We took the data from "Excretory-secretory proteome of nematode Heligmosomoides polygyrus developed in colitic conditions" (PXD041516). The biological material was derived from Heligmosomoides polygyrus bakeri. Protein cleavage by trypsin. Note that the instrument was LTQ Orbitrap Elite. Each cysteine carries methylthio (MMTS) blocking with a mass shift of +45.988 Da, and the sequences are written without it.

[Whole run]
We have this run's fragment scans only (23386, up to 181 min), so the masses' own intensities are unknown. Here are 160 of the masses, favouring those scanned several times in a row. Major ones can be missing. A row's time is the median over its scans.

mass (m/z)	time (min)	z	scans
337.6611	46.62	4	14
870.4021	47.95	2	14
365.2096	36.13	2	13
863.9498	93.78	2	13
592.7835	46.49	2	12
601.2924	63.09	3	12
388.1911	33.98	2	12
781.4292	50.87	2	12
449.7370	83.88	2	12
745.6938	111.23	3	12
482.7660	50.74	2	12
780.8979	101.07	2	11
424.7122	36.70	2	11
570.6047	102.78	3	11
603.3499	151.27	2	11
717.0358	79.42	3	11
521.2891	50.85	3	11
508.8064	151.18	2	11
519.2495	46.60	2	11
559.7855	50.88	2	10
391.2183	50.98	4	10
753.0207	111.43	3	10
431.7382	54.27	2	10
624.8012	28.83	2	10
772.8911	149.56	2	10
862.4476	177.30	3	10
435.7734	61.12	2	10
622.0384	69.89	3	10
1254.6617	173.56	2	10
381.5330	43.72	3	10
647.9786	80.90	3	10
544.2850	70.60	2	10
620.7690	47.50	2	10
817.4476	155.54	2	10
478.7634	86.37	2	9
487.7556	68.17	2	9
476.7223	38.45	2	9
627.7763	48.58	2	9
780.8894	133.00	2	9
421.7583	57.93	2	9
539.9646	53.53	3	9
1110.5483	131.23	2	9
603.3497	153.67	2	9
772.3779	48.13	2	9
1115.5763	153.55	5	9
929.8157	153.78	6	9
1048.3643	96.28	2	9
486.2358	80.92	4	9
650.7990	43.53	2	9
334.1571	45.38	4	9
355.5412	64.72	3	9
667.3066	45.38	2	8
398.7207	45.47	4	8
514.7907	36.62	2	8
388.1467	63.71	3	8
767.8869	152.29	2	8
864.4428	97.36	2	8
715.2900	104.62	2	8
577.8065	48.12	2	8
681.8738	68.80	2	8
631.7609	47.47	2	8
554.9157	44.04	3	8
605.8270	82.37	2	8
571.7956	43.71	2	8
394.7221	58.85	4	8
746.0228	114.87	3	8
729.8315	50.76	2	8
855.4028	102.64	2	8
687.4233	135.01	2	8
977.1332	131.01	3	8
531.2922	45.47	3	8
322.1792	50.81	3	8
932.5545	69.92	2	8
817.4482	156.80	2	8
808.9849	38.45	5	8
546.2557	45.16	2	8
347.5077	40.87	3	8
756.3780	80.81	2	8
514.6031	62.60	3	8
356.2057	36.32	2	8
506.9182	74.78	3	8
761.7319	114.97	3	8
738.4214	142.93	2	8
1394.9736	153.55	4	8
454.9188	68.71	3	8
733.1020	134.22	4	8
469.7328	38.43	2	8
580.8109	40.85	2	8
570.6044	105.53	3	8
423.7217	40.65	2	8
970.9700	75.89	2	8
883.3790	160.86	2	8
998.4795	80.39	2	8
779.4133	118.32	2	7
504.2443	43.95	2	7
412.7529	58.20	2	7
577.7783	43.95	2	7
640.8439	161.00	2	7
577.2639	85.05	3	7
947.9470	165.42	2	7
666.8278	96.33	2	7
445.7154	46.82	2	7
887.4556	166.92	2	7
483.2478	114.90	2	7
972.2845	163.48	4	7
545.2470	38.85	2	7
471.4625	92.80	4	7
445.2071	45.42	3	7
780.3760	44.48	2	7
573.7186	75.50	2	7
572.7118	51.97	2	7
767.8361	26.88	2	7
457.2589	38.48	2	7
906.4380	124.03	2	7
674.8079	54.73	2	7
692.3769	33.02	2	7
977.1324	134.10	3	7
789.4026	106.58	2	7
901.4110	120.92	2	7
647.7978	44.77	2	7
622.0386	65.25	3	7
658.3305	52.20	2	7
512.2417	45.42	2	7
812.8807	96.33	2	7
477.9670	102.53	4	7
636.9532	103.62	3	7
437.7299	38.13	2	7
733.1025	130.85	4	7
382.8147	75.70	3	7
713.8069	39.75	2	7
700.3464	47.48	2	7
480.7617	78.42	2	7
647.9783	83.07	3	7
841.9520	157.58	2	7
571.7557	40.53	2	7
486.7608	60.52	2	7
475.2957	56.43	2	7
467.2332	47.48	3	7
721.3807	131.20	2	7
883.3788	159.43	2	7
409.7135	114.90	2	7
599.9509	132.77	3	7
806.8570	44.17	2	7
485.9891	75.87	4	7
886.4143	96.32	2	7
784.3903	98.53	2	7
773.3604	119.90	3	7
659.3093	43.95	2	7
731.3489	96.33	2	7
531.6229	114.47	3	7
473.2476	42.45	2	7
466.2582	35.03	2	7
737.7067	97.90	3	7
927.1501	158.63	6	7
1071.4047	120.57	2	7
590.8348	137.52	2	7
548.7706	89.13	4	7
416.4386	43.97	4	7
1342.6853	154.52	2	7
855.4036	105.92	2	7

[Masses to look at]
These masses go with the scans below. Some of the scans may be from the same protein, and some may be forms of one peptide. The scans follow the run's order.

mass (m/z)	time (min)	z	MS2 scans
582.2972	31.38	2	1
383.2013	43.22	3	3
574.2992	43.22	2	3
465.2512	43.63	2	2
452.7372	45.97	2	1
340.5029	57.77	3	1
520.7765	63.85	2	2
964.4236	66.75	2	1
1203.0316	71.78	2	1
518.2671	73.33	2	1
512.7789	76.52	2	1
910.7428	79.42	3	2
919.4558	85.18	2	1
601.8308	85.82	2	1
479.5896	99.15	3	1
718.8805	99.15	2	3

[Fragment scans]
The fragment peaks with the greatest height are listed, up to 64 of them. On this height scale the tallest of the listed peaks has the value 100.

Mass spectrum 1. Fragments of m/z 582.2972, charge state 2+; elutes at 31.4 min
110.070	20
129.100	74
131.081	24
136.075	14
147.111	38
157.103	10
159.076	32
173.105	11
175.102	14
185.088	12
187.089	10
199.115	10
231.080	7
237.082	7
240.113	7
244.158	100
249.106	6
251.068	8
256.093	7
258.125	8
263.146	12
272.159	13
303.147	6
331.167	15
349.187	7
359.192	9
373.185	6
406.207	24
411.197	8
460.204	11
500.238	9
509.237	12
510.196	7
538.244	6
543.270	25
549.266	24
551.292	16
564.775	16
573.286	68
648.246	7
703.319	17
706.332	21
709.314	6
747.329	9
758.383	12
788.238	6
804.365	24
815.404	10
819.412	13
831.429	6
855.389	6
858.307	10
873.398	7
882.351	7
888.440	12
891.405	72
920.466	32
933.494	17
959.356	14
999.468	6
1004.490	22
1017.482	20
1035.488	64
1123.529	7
Likeliest peptide: KDTLYHGW(+15.99)K (prob. 90%)
Fragment assignments: 110.070: imm. H, 136.075: imm. Y, 147.111: y1, 349.187: y2, 406.207: y3, 500.238: b8-H2O++, 509.237: b8++, 543.270: y4, 573.286: precursor-H2O++, 706.332: y5, 758.383: b6, 815.404: b7, 819.412: y6, 920.466: y7, 999.468: b8-H2O, 1017.482: b8, 1035.488: y8

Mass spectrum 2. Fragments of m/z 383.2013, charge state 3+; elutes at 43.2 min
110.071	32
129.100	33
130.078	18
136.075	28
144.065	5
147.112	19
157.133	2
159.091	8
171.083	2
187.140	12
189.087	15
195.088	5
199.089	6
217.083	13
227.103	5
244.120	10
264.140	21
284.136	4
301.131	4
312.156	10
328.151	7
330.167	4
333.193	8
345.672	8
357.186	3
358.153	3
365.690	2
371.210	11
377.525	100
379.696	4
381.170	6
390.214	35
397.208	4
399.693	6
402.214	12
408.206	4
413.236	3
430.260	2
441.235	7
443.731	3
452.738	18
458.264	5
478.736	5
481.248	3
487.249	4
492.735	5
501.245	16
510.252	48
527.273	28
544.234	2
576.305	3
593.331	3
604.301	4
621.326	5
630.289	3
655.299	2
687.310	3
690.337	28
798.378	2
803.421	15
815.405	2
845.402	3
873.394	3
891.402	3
Against scan 1, the neutral mass is about 16.00 Da lighter. Shared peaks include scan 1's b7 and y1. Moved by the same mass, divided by the ion's charge: scan 1's b8++ to 501.245, y2 to 333.193, y3 to 390.214, y4 to 527.273, y5 to 690.337.
Likeliest peptide: KDTLYHGWK (prob. 99%)
Fragment assignments: 110.071: imm. H, 136.075: imm. Y, 147.112: y1, 159.091: imm. W, 189.087: internal DT-CO, 195.088: internal HG, 217.083: internal DT, 227.103: b2-NH3, 264.140: y4++, 301.131: internal YH, 312.156: internal DTL-H2O, 328.151: b3-NH3, 330.167: internal DTL, 333.193: y2, 345.672: y5++, 358.153: internal YHG, 377.525: precursor-NH3+++, 379.696: b6++, 381.170: internal HGW, 390.214: y3, 399.693: b7-NH3++, 402.214: y6++, 408.206: b7++, 441.235: b4-NH3, 443.731: y7-H2O++, 452.738: y7++, 458.264: b4, 492.735: b8-NH3++, 501.245: b8++, 510.252: y8++, 527.273: y4, 544.234: internal YHGW, 593.331: a5, 604.301: b5-NH3, 621.326: b5, 690.337: y5, 798.378: b7-NH3, 803.421: y6, 815.405: b7

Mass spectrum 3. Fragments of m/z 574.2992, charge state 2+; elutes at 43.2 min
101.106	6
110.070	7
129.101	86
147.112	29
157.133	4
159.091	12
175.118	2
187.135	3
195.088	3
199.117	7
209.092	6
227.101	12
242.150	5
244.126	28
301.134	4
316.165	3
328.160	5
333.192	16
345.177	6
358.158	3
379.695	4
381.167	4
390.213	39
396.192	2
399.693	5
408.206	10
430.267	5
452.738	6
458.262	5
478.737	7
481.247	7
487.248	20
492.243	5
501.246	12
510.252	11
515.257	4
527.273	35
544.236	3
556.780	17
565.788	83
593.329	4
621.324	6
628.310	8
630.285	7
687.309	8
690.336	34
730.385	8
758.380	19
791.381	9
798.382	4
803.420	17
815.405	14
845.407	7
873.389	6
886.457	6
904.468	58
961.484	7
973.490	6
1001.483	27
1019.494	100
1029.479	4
The same neutral mass as scan 2, at another charge and at about the same time. Recurring here: that scan's y1, y2, y3, y4, y5, y6, y7++ and y8++.
Likeliest peptide: KDTLYHGWK (prob. 99%)
Fragment assignments: 101.106: a1, 110.070: imm. H, 129.101: y1-H2O, 147.112: y1, 159.091: imm. W, 195.088: internal HG, 227.101: b2-NH3, 244.126: b2, 316.165: y2-NH3, 333.192: y2, 345.177: b3, 379.695: b6++, 381.167: internal HGW, 390.213: y3, 399.693: b7-NH3++, 408.206: b7++, 430.267: a4, 452.738: y7++, 458.262: b4, 492.243: b8-H2O++, 501.246: b8++, 510.252: y8++, 515.257: internal TLYH, 527.273: y4, 565.788: precursor-NH3++, 593.329: a5, 621.324: b5, 690.336: y5, 730.385: a6, 758.380: b6, 798.382: b7-NH3, 803.420: y6, 815.405: b7, 886.457: y7-H2O, 904.468: y7, 973.490: a8, 1001.483: b8, 1019.494: y8

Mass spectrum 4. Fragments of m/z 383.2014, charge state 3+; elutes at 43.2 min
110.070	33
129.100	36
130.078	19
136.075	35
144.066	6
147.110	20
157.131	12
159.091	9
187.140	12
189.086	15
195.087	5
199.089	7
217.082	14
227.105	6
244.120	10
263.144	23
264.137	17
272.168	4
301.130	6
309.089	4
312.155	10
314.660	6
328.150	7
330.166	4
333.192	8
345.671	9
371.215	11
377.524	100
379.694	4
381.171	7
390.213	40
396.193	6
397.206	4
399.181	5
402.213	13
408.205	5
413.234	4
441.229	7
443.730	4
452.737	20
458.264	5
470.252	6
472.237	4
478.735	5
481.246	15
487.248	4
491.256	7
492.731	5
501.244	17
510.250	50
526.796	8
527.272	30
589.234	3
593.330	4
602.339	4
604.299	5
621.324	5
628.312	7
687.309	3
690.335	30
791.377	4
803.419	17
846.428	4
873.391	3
The same precursor as scan 2 and at about the same time. Recurring here: that scan's y4, y4++, y5, y5++, y6, y6++, y7++ and y8++.
Likeliest peptide: KDTLYHGWK (prob. 99%)
Fragment assignments: 110.070: imm. H, 136.075: imm. Y, 147.110: y1, 159.091: imm. W, 189.086: internal DT-CO, 195.087: internal HG, 217.082: internal DT, 227.105: b2-NH3, 264.137: y4++, 301.130: internal YH, 312.155: internal DTL-H2O, 328.150: b3-NH3, 330.166: internal DTL, 333.192: y2, 345.671: y5++, 377.524: precursor-NH3+++, 379.694: b6++, 390.213: y3, 402.213: y6++, 408.205: b7++, 441.229: b4-NH3, 443.730: y7-H2O++, 452.737: y7++, 458.264: b4, 492.731: b8-NH3++, 501.244: b8++, 510.250: y8++, 527.272: y4, 593.330: a5, 604.299: b5-NH3, 621.324: b5, 690.335: y5, 803.419: y6

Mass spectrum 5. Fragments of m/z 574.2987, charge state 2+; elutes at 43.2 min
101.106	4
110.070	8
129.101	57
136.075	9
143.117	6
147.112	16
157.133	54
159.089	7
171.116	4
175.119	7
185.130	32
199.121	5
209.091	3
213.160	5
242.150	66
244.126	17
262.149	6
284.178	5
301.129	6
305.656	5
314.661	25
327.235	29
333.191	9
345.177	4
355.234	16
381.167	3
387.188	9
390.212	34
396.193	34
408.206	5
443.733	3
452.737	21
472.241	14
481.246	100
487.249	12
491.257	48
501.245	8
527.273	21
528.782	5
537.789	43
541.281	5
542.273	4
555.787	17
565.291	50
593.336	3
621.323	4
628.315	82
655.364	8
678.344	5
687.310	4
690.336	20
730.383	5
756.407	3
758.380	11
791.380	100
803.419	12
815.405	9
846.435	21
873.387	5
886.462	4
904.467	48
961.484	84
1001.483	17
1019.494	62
The same neutral mass as scan 4, at another charge and at about the same time. Shared peaks include that scan's b8++, y1, y2, y3, y4, y5, y6 and y7++.
Likeliest peptide: KDTLYHGWK (prob. 99%)
Fragment assignments: 101.106: a1, 110.070: imm. H, 129.101: y1-H2O, 136.075: imm. Y, 147.112: y1, 159.089: imm. W, 244.126: b2, 333.191: y2, 345.177: b3, 381.167: internal HGW, 390.212: y3, 408.206: b7++, 443.733: y7-H2O++, 452.737: y7++, 501.245: b8++, 527.273: y4, 565.291: precursor-H2O++, 621.323: b5, 690.336: y5, 730.383: a6, 758.380: b6, 803.419: y6, 815.405: b7, 886.462: y7-H2O, 904.467: y7, 1001.483: b8, 1019.494: y8

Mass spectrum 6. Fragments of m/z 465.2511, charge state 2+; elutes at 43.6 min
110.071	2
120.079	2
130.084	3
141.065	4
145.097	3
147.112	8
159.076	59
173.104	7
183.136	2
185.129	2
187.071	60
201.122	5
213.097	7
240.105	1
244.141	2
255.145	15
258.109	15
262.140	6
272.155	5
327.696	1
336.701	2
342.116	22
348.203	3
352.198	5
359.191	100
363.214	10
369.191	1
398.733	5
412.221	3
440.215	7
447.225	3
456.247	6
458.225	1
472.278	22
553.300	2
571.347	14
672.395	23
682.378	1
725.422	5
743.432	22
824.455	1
Likeliest peptide: DAATVIPDK (prob. 99%)
Fragment assignments: 130.084: y1-NH3, 147.112: y1, 159.076: a2, 187.071: b2, 201.122: internal TV, 258.109: b3, 262.140: y2, 327.696: y6-H2O++, 336.701: y6++, 359.191: y3, 363.214: y7-H2O++, 398.733: y8-H2O++, 440.215: b5-H2O, 456.247: precursor-H2O++, 458.225: b5, 472.278: y4, 553.300: b6-H2O, 571.347: y5, 672.395: y6, 725.422: y7-H2O, 743.432: y7

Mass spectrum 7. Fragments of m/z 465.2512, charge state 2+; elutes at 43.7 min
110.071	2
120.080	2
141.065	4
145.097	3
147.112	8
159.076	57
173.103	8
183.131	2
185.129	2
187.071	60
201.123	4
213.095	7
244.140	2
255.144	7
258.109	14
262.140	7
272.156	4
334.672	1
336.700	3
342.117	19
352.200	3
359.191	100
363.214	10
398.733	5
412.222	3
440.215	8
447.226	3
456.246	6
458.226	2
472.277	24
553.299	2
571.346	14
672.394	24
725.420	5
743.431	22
The same precursor as scan 6 and at about the same time. Recurring here: scan 6's y1, y2, y3, y4, y5, y6, y6++ and y7.
Likeliest peptide: DAATVIPDK (prob. 99%)
Fragment assignments: 147.112: y1, 159.076: a2, 187.071: b2, 201.123: internal TV, 258.109: b3, 262.140: y2, 336.700: y6++, 359.191: y3, 363.214: y7-H2O++, 398.733: y8-H2O++, 440.215: b5-H2O, 456.246: precursor-H2O++, 458.226: b5, 472.277: y4, 553.299: b6-H2O, 571.346: y5, 672.394: y6, 725.420: y7-H2O, 743.431: y7

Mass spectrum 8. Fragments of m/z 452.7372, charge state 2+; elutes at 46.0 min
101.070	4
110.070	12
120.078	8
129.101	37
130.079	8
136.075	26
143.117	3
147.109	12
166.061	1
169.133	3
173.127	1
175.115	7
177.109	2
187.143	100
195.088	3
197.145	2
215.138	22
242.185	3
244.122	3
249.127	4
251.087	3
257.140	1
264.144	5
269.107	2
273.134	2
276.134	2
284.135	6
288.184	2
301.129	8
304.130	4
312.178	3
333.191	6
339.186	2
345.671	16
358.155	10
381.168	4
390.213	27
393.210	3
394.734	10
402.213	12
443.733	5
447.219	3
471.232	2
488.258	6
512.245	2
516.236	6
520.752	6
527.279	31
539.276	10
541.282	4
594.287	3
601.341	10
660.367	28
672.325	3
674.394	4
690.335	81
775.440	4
Against scan 2, this peptide measures about 243.12 Da lighter. The peaks in common include that scan's y2, y3, y5, y5++ and y6++. Shifted by that mass: scan 2's b4 to 215.138 (b2 here).
Likeliest peptide: TLYHGWK (prob. 98%)
Fragment assignments: 110.070: imm. H, 129.101: y1-H2O, 136.075: imm. Y, 187.143: a2, 195.088: internal HG, 215.138: b2, 249.127: b4-H2O++, 273.134: internal YH-CO, 301.129: internal YH, 333.191: y2, 345.671: y5++, 381.168: internal HGW, 390.213: y3, 402.213: y6++, 443.733: precursor-H2O++, 471.232: internal LYHG, 690.335: y5

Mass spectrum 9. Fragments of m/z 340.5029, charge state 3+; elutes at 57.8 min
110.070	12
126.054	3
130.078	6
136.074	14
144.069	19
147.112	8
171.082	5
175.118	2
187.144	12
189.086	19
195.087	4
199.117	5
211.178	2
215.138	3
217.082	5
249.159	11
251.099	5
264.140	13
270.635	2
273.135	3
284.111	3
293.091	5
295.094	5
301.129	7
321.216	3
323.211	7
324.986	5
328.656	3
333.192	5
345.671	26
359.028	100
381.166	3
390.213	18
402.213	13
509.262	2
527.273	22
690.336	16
Compared with scan 8, the neutral mass is about 115.03 Da heavier. Shared peaks include that scan's y2, y3, y5, y5++ and y6++.
Likeliest peptide: DTLYHGWK (prob. 99%)
Fragment assignments: 110.070: imm. H, 136.074: imm. Y, 147.112: y1, 187.144: internal TL-CO, 189.086: a2, 195.087: internal HG, 215.138: internal TL, 217.082: b2, 264.140: y4++, 273.135: internal YH-CO, 301.129: internal YH, 333.192: y2, 345.671: y5++, 381.166: internal HGW, 390.213: y3, 402.213: y6++, 509.262: y4-H2O, 527.273: y4, 690.336: y5

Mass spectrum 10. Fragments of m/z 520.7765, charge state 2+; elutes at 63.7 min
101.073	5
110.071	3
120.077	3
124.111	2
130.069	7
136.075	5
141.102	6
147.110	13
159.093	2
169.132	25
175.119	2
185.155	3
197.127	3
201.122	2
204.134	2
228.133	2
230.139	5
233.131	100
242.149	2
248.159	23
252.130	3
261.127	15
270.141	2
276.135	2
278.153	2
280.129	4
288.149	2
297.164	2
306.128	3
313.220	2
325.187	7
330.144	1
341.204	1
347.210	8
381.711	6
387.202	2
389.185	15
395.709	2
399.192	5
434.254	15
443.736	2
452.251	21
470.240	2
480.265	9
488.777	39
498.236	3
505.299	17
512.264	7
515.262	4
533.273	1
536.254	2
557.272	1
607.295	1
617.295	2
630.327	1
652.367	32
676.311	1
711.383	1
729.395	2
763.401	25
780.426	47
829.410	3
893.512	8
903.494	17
Likeliest peptide: M(+15.99)IQFASVTK (prob. 99%)
Fragment assignments: 147.110: y1, 197.127: b2-CH4SO, 201.122: internal VT, 233.131: a2, 242.149: internal IQ, 248.159: y2, 261.127: b2, 276.135: internal QF, 325.187: b3-CH4SO, 381.711: y7-H2O++, 389.185: b3, 488.777: precursor-CH4SO++, 505.299: y5, 512.264: precursor-NH3++, 536.254: b4, 607.295: b5, 630.327: b6-CH4SO, 652.367: y6, 676.311: b6-H2O, 729.395: b7-CH4SO, 763.401: y7-NH3, 780.426: y7, 893.512: y8

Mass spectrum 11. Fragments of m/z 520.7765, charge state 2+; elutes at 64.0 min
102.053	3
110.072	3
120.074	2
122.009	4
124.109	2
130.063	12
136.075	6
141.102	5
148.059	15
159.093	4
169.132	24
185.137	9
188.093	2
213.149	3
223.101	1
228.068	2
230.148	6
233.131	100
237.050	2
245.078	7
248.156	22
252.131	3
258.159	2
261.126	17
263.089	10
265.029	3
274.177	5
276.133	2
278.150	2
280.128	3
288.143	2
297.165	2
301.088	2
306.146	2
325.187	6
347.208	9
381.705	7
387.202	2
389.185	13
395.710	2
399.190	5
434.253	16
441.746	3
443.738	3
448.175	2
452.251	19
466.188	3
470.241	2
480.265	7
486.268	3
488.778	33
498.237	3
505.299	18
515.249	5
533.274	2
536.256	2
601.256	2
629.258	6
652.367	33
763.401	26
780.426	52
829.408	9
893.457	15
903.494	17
The same precursor as scan 10 and at about the same time. Recurring here: that scan's b2, b3, b4, y5, y6 and y7.
Likeliest peptide: M(+15.99)IQFASVTK (prob. 99%)
Fragment assignments: 230.148: y2-H2O, 233.131: a2, 261.126: b2, 276.133: internal QF, 306.146: internal FAS, 325.187: b3-CH4SO, 389.185: b3, 488.778: precursor-CH4SO++, 505.299: y5, 536.256: b4, 652.367: y6, 763.401: y7-NH3, 780.426: y7

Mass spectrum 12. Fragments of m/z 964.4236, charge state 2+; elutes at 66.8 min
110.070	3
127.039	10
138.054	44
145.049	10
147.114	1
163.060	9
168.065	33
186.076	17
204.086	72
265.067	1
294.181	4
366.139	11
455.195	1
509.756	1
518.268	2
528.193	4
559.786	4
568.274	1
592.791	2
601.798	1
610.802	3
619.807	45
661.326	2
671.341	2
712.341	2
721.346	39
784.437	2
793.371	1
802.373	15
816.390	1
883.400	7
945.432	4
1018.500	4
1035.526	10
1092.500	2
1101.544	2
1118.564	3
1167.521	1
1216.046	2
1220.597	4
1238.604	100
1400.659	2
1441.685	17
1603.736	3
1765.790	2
Likeliest peptide: HN(+892.32)ITFEFK (prob. 90%)
Fragment assignments: 110.070: imm. H, 138.054: HexNAc fragment, 147.114: y1, 168.065: HexNAc-2H2O, 186.076: HexNAc-H2O, 204.086: HexNAc, 294.181: y2, 366.139: HexHexNAc, 518.268: Y0++, 528.193: Hex2HexNAc, 619.807: Y1++, 671.341: y5, 721.346: Y2++, 784.437: y6, 802.373: Y3++, 883.400: Y4++, 1035.526: Y0, 1238.604: Y1, 1441.685: Y2, 1603.736: Y3, 1765.790: Y4

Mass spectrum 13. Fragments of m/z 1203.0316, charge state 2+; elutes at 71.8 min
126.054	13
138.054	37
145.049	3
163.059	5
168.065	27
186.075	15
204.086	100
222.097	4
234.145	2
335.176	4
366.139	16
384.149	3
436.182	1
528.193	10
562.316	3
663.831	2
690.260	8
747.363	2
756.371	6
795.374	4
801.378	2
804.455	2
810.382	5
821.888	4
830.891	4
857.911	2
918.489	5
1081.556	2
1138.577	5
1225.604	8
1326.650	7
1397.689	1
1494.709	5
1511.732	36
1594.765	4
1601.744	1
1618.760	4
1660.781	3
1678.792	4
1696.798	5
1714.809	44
Likeliest peptide: unassigned

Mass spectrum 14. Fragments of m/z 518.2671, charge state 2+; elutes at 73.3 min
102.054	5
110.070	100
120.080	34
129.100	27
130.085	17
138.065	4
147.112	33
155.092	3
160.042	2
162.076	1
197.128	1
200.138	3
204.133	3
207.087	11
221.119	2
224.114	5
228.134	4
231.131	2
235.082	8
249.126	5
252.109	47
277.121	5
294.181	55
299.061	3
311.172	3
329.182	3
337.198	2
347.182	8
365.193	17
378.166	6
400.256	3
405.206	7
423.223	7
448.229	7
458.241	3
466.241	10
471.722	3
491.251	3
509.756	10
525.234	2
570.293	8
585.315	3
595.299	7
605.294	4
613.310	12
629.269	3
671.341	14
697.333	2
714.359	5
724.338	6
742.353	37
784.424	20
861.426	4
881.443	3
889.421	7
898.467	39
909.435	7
Likeliest peptide: HNITFEFK (prob. 99%)
Fragment assignments: 102.054: imm. E, 110.070: imm. H, 120.080: imm. F, 130.085: y1-NH3, 147.112: y1, 200.138: internal NI-CO, 224.114: a2, 228.134: internal NI, 235.082: b2-NH3, 252.109: b2, 277.121: internal FE, 294.181: y2, 311.172: internal NIT-H2O, 329.182: internal NIT, 337.198: a3, 347.182: b3-H2O, 365.193: b3, 378.166: internal TFE, 423.223: y3, 448.229: b4-H2O, 466.241: b4, 491.251: internal ITFE, 509.756: precursor-NH3++, 525.234: internal TFEF, 570.293: y4, 585.315: a5, 595.299: b5-H2O, 613.310: b5, 671.341: y5, 714.359: a6, 724.338: b6-H2O, 742.353: b6, 784.424: y6, 861.426: a7, 881.443: y7-NH3, 889.421: b7, 898.467: y7

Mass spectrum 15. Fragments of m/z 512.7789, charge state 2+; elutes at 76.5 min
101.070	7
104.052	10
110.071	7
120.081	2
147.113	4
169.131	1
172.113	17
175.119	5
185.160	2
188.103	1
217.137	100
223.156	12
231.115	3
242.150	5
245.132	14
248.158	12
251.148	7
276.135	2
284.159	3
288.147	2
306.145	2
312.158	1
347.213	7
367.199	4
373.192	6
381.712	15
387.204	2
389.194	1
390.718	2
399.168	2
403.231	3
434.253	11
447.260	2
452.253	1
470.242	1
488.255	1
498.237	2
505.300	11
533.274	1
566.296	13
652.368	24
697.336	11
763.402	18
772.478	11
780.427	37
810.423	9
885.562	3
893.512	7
Against scan 10, the neutral mass is about 16.00 Da lighter. Shared peaks include scan 10's y1, y2, y5, y6, y7 and y8. Shifted by that mass: that scan's b2 to 245.132, b3 to 373.192.
Likeliest peptide: MIQFASVTK (prob. 99%)
Fragment assignments: 101.070: imm. Q, 104.052: imm. M, 120.081: imm. F, 147.113: y1, 217.137: a2, 242.150: internal IQ, 245.132: b2, 248.158: y2, 276.135: internal QF, 306.145: internal FAS, 373.192: b3, 381.712: y7-H2O++, 390.718: y7++, 447.260: y8++, 505.300: y5, 652.368: y6, 763.402: y7-NH3, 780.427: y7, 893.512: y8
Another precursor seems to contribute: TNLMYLDR [z=2] - 175.119: y1, 403.231: y3, 566.296: y4, 697.336: y5, 810.423: y6

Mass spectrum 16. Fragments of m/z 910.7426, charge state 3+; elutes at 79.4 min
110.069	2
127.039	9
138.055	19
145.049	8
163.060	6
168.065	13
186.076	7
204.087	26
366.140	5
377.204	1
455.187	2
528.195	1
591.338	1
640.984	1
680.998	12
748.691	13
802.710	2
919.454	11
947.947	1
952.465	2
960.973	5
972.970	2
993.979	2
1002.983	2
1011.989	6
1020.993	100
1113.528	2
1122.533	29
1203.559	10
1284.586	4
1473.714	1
Likeliest peptide: HN(+892.32)ITFEFKDDTLTEK (prob. 90%)
Fragment assignments: 110.069: imm. H, 138.055: HexNAc fragment, 168.065: HexNAc-2H2O, 186.076: HexNAc-H2O, 204.087: HexNAc, 366.140: HexHexNAc, 377.204: y3, 528.195: Hex2HexNAc, 591.338: y5, 680.998: Y1+++, 748.691: Y2+++, 802.710: Y3+++, 919.454: Y0++, 1020.993: Y1++, 1122.533: Y2++, 1203.559: Y3++, 1284.586: Y4++, 1473.714: y12

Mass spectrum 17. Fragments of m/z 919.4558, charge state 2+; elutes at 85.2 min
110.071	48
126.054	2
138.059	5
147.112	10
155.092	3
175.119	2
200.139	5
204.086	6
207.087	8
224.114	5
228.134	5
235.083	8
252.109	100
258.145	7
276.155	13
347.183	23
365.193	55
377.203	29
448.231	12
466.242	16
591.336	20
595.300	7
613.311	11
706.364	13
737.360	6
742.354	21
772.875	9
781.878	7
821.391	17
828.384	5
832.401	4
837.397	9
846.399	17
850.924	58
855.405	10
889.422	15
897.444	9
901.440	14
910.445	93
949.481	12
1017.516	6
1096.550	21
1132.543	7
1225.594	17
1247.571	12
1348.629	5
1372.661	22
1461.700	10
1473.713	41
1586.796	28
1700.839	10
Relative to scan 14, the neutral mass is about 802.38 Da heavier. Shared peaks include scan 14's b2, b3, b4, b5, b6, b7 and y1. Moved by the same mass: that scan's y2 to 1096.550 (y9 here), y3 to 1225.594 (y10 here), y4 to 1372.661 (y11 here), y5 to 1473.713 (y12 here), y6 to 1586.796 (y13 here).
Likeliest peptide: HNITFEFKDDTLTEK (prob. 99%)
Fragment assignments: 110.071: imm. H, 147.112: y1, 200.139: internal NI-CO, 224.114: a2, 228.134: internal NI, 235.083: b2-NH3, 252.109: b2, 258.145: y2-H2O, 276.155: y2, 347.183: b3-H2O, 365.193: b3, 377.203: y3, 448.231: b4-H2O, 466.242: b4, 591.336: y5, 595.300: b5-H2O, 613.311: b5, 706.364: y6, 737.360: y12++, 742.354: b6, 772.875: b13-H2O++, 781.878: b13++, 821.391: y7, 837.397: b14-H2O++, 846.399: b14++, 850.924: y14++, 889.422: b7, 910.445: precursor-H2O++, 949.481: y8, 1017.516: b8, 1096.550: y9, 1132.543: b9, 1225.594: y10, 1247.571: b10, 1348.629: b11, 1372.661: y11, 1461.700: b12, 1473.713: y12, 1586.796: y13, 1700.839: y14

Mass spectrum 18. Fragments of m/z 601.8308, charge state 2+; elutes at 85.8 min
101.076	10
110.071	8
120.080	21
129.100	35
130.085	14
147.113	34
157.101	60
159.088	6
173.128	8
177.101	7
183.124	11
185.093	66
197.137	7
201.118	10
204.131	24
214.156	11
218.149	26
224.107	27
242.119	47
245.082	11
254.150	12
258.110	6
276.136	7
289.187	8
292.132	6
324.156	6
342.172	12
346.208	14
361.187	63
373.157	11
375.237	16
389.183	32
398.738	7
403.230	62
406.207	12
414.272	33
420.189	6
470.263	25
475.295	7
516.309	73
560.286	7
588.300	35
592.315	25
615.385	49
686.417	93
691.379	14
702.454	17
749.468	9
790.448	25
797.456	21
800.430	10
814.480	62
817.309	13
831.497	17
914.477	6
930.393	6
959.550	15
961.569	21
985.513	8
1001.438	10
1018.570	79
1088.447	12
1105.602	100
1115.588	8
Likeliest peptide: PSGFQAVLGGAAK (prob. 99%)
Fragment assignments: 120.080: imm. F, 130.085: y1-NH3, 147.113: y1, 185.093: b2, 218.149: y2, 224.107: b3-H2O, 276.136: internal FQ, 289.187: y3, 346.208: y4, 361.187: a4, 389.183: b4, 403.230: y5, 420.189: internal SGFQ, 516.309: y6, 615.385: y7, 686.417: y8, 797.456: y9-NH3, 800.430: b8, 814.480: y9, 914.477: b10, 985.513: b11, 1018.570: y11, 1105.602: y12

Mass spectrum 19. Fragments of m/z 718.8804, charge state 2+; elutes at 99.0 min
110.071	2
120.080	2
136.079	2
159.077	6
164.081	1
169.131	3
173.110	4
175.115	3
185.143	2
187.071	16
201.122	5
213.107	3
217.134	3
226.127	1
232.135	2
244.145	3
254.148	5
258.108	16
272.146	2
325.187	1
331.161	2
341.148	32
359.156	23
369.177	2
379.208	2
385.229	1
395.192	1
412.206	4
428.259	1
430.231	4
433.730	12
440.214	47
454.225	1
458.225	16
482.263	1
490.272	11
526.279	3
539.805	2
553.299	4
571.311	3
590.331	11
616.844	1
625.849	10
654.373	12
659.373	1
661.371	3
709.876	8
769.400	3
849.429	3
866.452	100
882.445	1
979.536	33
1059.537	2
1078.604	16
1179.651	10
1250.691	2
Against scan 7, this peptide measures about 507.26 Da heavier. Shared peaks include that scan's b2, b3 and b5. Moved by the same mass: that scan's y1 to 654.373 (y5 here), y2 to 769.400 (y6 here), y3 to 866.452 (y7 here), y4 to 979.536 (y8 here), y5 to 1078.604 (y9 here).
Likeliest peptide: DAATVIPDKFFGR (prob. 99%)
Fragment assignments: 120.080: imm. F, 159.077: a2, 187.071: b2, 201.122: internal TV, 258.108: b3, 331.161: a4, 341.148: b4-H2O, 359.156: b4, 379.208: y3, 430.231: a5, 433.730: y7++, 440.214: b5-H2O, 458.225: b5, 490.272: y8++, 526.279: y4, 539.805: y9++, 553.299: b6-H2O, 571.311: b6, 590.331: y10++, 616.844: y11-H2O++, 625.849: y11++, 654.373: y5, 661.371: y12++, 709.876: precursor-H2O++, 769.400: y6, 849.429: y7-NH3, 866.452: y7, 979.536: y8, 1078.604: y9, 1179.651: y10, 1250.691: y11

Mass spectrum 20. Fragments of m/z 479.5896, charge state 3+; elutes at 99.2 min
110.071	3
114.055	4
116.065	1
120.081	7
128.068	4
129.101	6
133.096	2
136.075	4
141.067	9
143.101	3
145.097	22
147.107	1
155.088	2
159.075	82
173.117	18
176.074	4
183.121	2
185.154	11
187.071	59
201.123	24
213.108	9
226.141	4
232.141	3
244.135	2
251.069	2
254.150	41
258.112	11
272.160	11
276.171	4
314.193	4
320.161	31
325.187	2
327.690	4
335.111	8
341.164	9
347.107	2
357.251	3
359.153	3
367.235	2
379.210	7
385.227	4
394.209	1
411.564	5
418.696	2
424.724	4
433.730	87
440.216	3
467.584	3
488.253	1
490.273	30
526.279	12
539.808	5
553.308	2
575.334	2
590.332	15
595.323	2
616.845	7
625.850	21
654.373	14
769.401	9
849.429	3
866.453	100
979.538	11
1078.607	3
The same neutral mass as scan 19, in a different charge state and at about the same time. The peaks in common include that scan's y7, y7++, y8, y8++, y9, y9++, y10++ and y11++.
Likeliest peptide: DAATVIPDKFFGR (prob. 99%)
Fragment assignments: 120.081: imm. F, 159.075: a2, 187.071: b2, 201.123: internal TV, 232.141: y2, 254.150: internal ATV-H2O, 258.112: b3, 272.160: internal ATV, 276.171: internal KF, 327.690: y5++, 359.153: b4, 379.210: y3, 424.724: y7-H2O++, 433.730: y7++, 440.216: b5-H2O, 488.253: internal PDKF, 490.273: y8++, 526.279: y4, 539.808: y9++, 590.332: y10++, 616.845: y11-H2O++, 625.850: y11++, 654.373: y5, 769.401: y6, 849.429: y7-NH3, 866.453: y7, 979.538: y8, 1078.607: y9

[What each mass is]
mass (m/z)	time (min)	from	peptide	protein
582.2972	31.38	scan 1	KDTLYHGW(+15.99)K	FABP domain-containing protein (A0A183FKC6)
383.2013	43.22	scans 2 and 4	KDTLYHGWK	FABP domain-containing protein (A0A183FKC6)
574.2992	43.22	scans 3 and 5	KDTLYHGWK	FABP domain-containing protein (A0A183FKC6)
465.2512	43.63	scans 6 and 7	DAATVIPDK	FABP domain-containing protein (A0A183FKC6)
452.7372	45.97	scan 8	TLYHGWK	FABP domain-containing protein (A0A183FKC6)
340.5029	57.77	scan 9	DTLYHGWK	FABP domain-containing protein (A0A183FKC6)
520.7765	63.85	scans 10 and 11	M(+15.99)IQFASVTK	FABP domain-containing protein (A0A183FKC6)
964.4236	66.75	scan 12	HN(+892.32)ITFEFK	FABP domain-containing protein (A0A183FKC6)
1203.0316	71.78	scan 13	unknown	-
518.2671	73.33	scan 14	HNITFEFK	FABP domain-containing protein (A0A183FKC6)
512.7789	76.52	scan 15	MIQFASVTK	FABP domain-containing protein (A0A183FKC6)
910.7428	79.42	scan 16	HN(+892.32)ITFEFKDDTLTEK	FABP domain-containing protein (A0A183FKC6)
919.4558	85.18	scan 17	HNITFEFKDDTLTEK	FABP domain-containing protein (A0A183FKC6)
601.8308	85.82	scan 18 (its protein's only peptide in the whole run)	PSGFQAVLGGAAK	Aldo_ket_red domain-containing protein (A0A183G6P2) (rests on one peptide)
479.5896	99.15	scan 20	DAATVIPDKFFGR	FABP domain-containing protein (A0A183FKC6)
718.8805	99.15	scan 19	DAATVIPDKFFGR	FABP domain-containing protein (A0A183FKC6)

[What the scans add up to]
- Scans 1, 2, 3, 4, 5, 6, 7, 8, 9, 10, 11, 12, 14, 15, 16, 17, 19 and 20: 8 peptides of FABP domain-containing protein (HPBE_LOCUS7581, A0A183FKC6). These scans cover residues 24-36, 61-69, 88-96 and 111-125 of its 176 residues.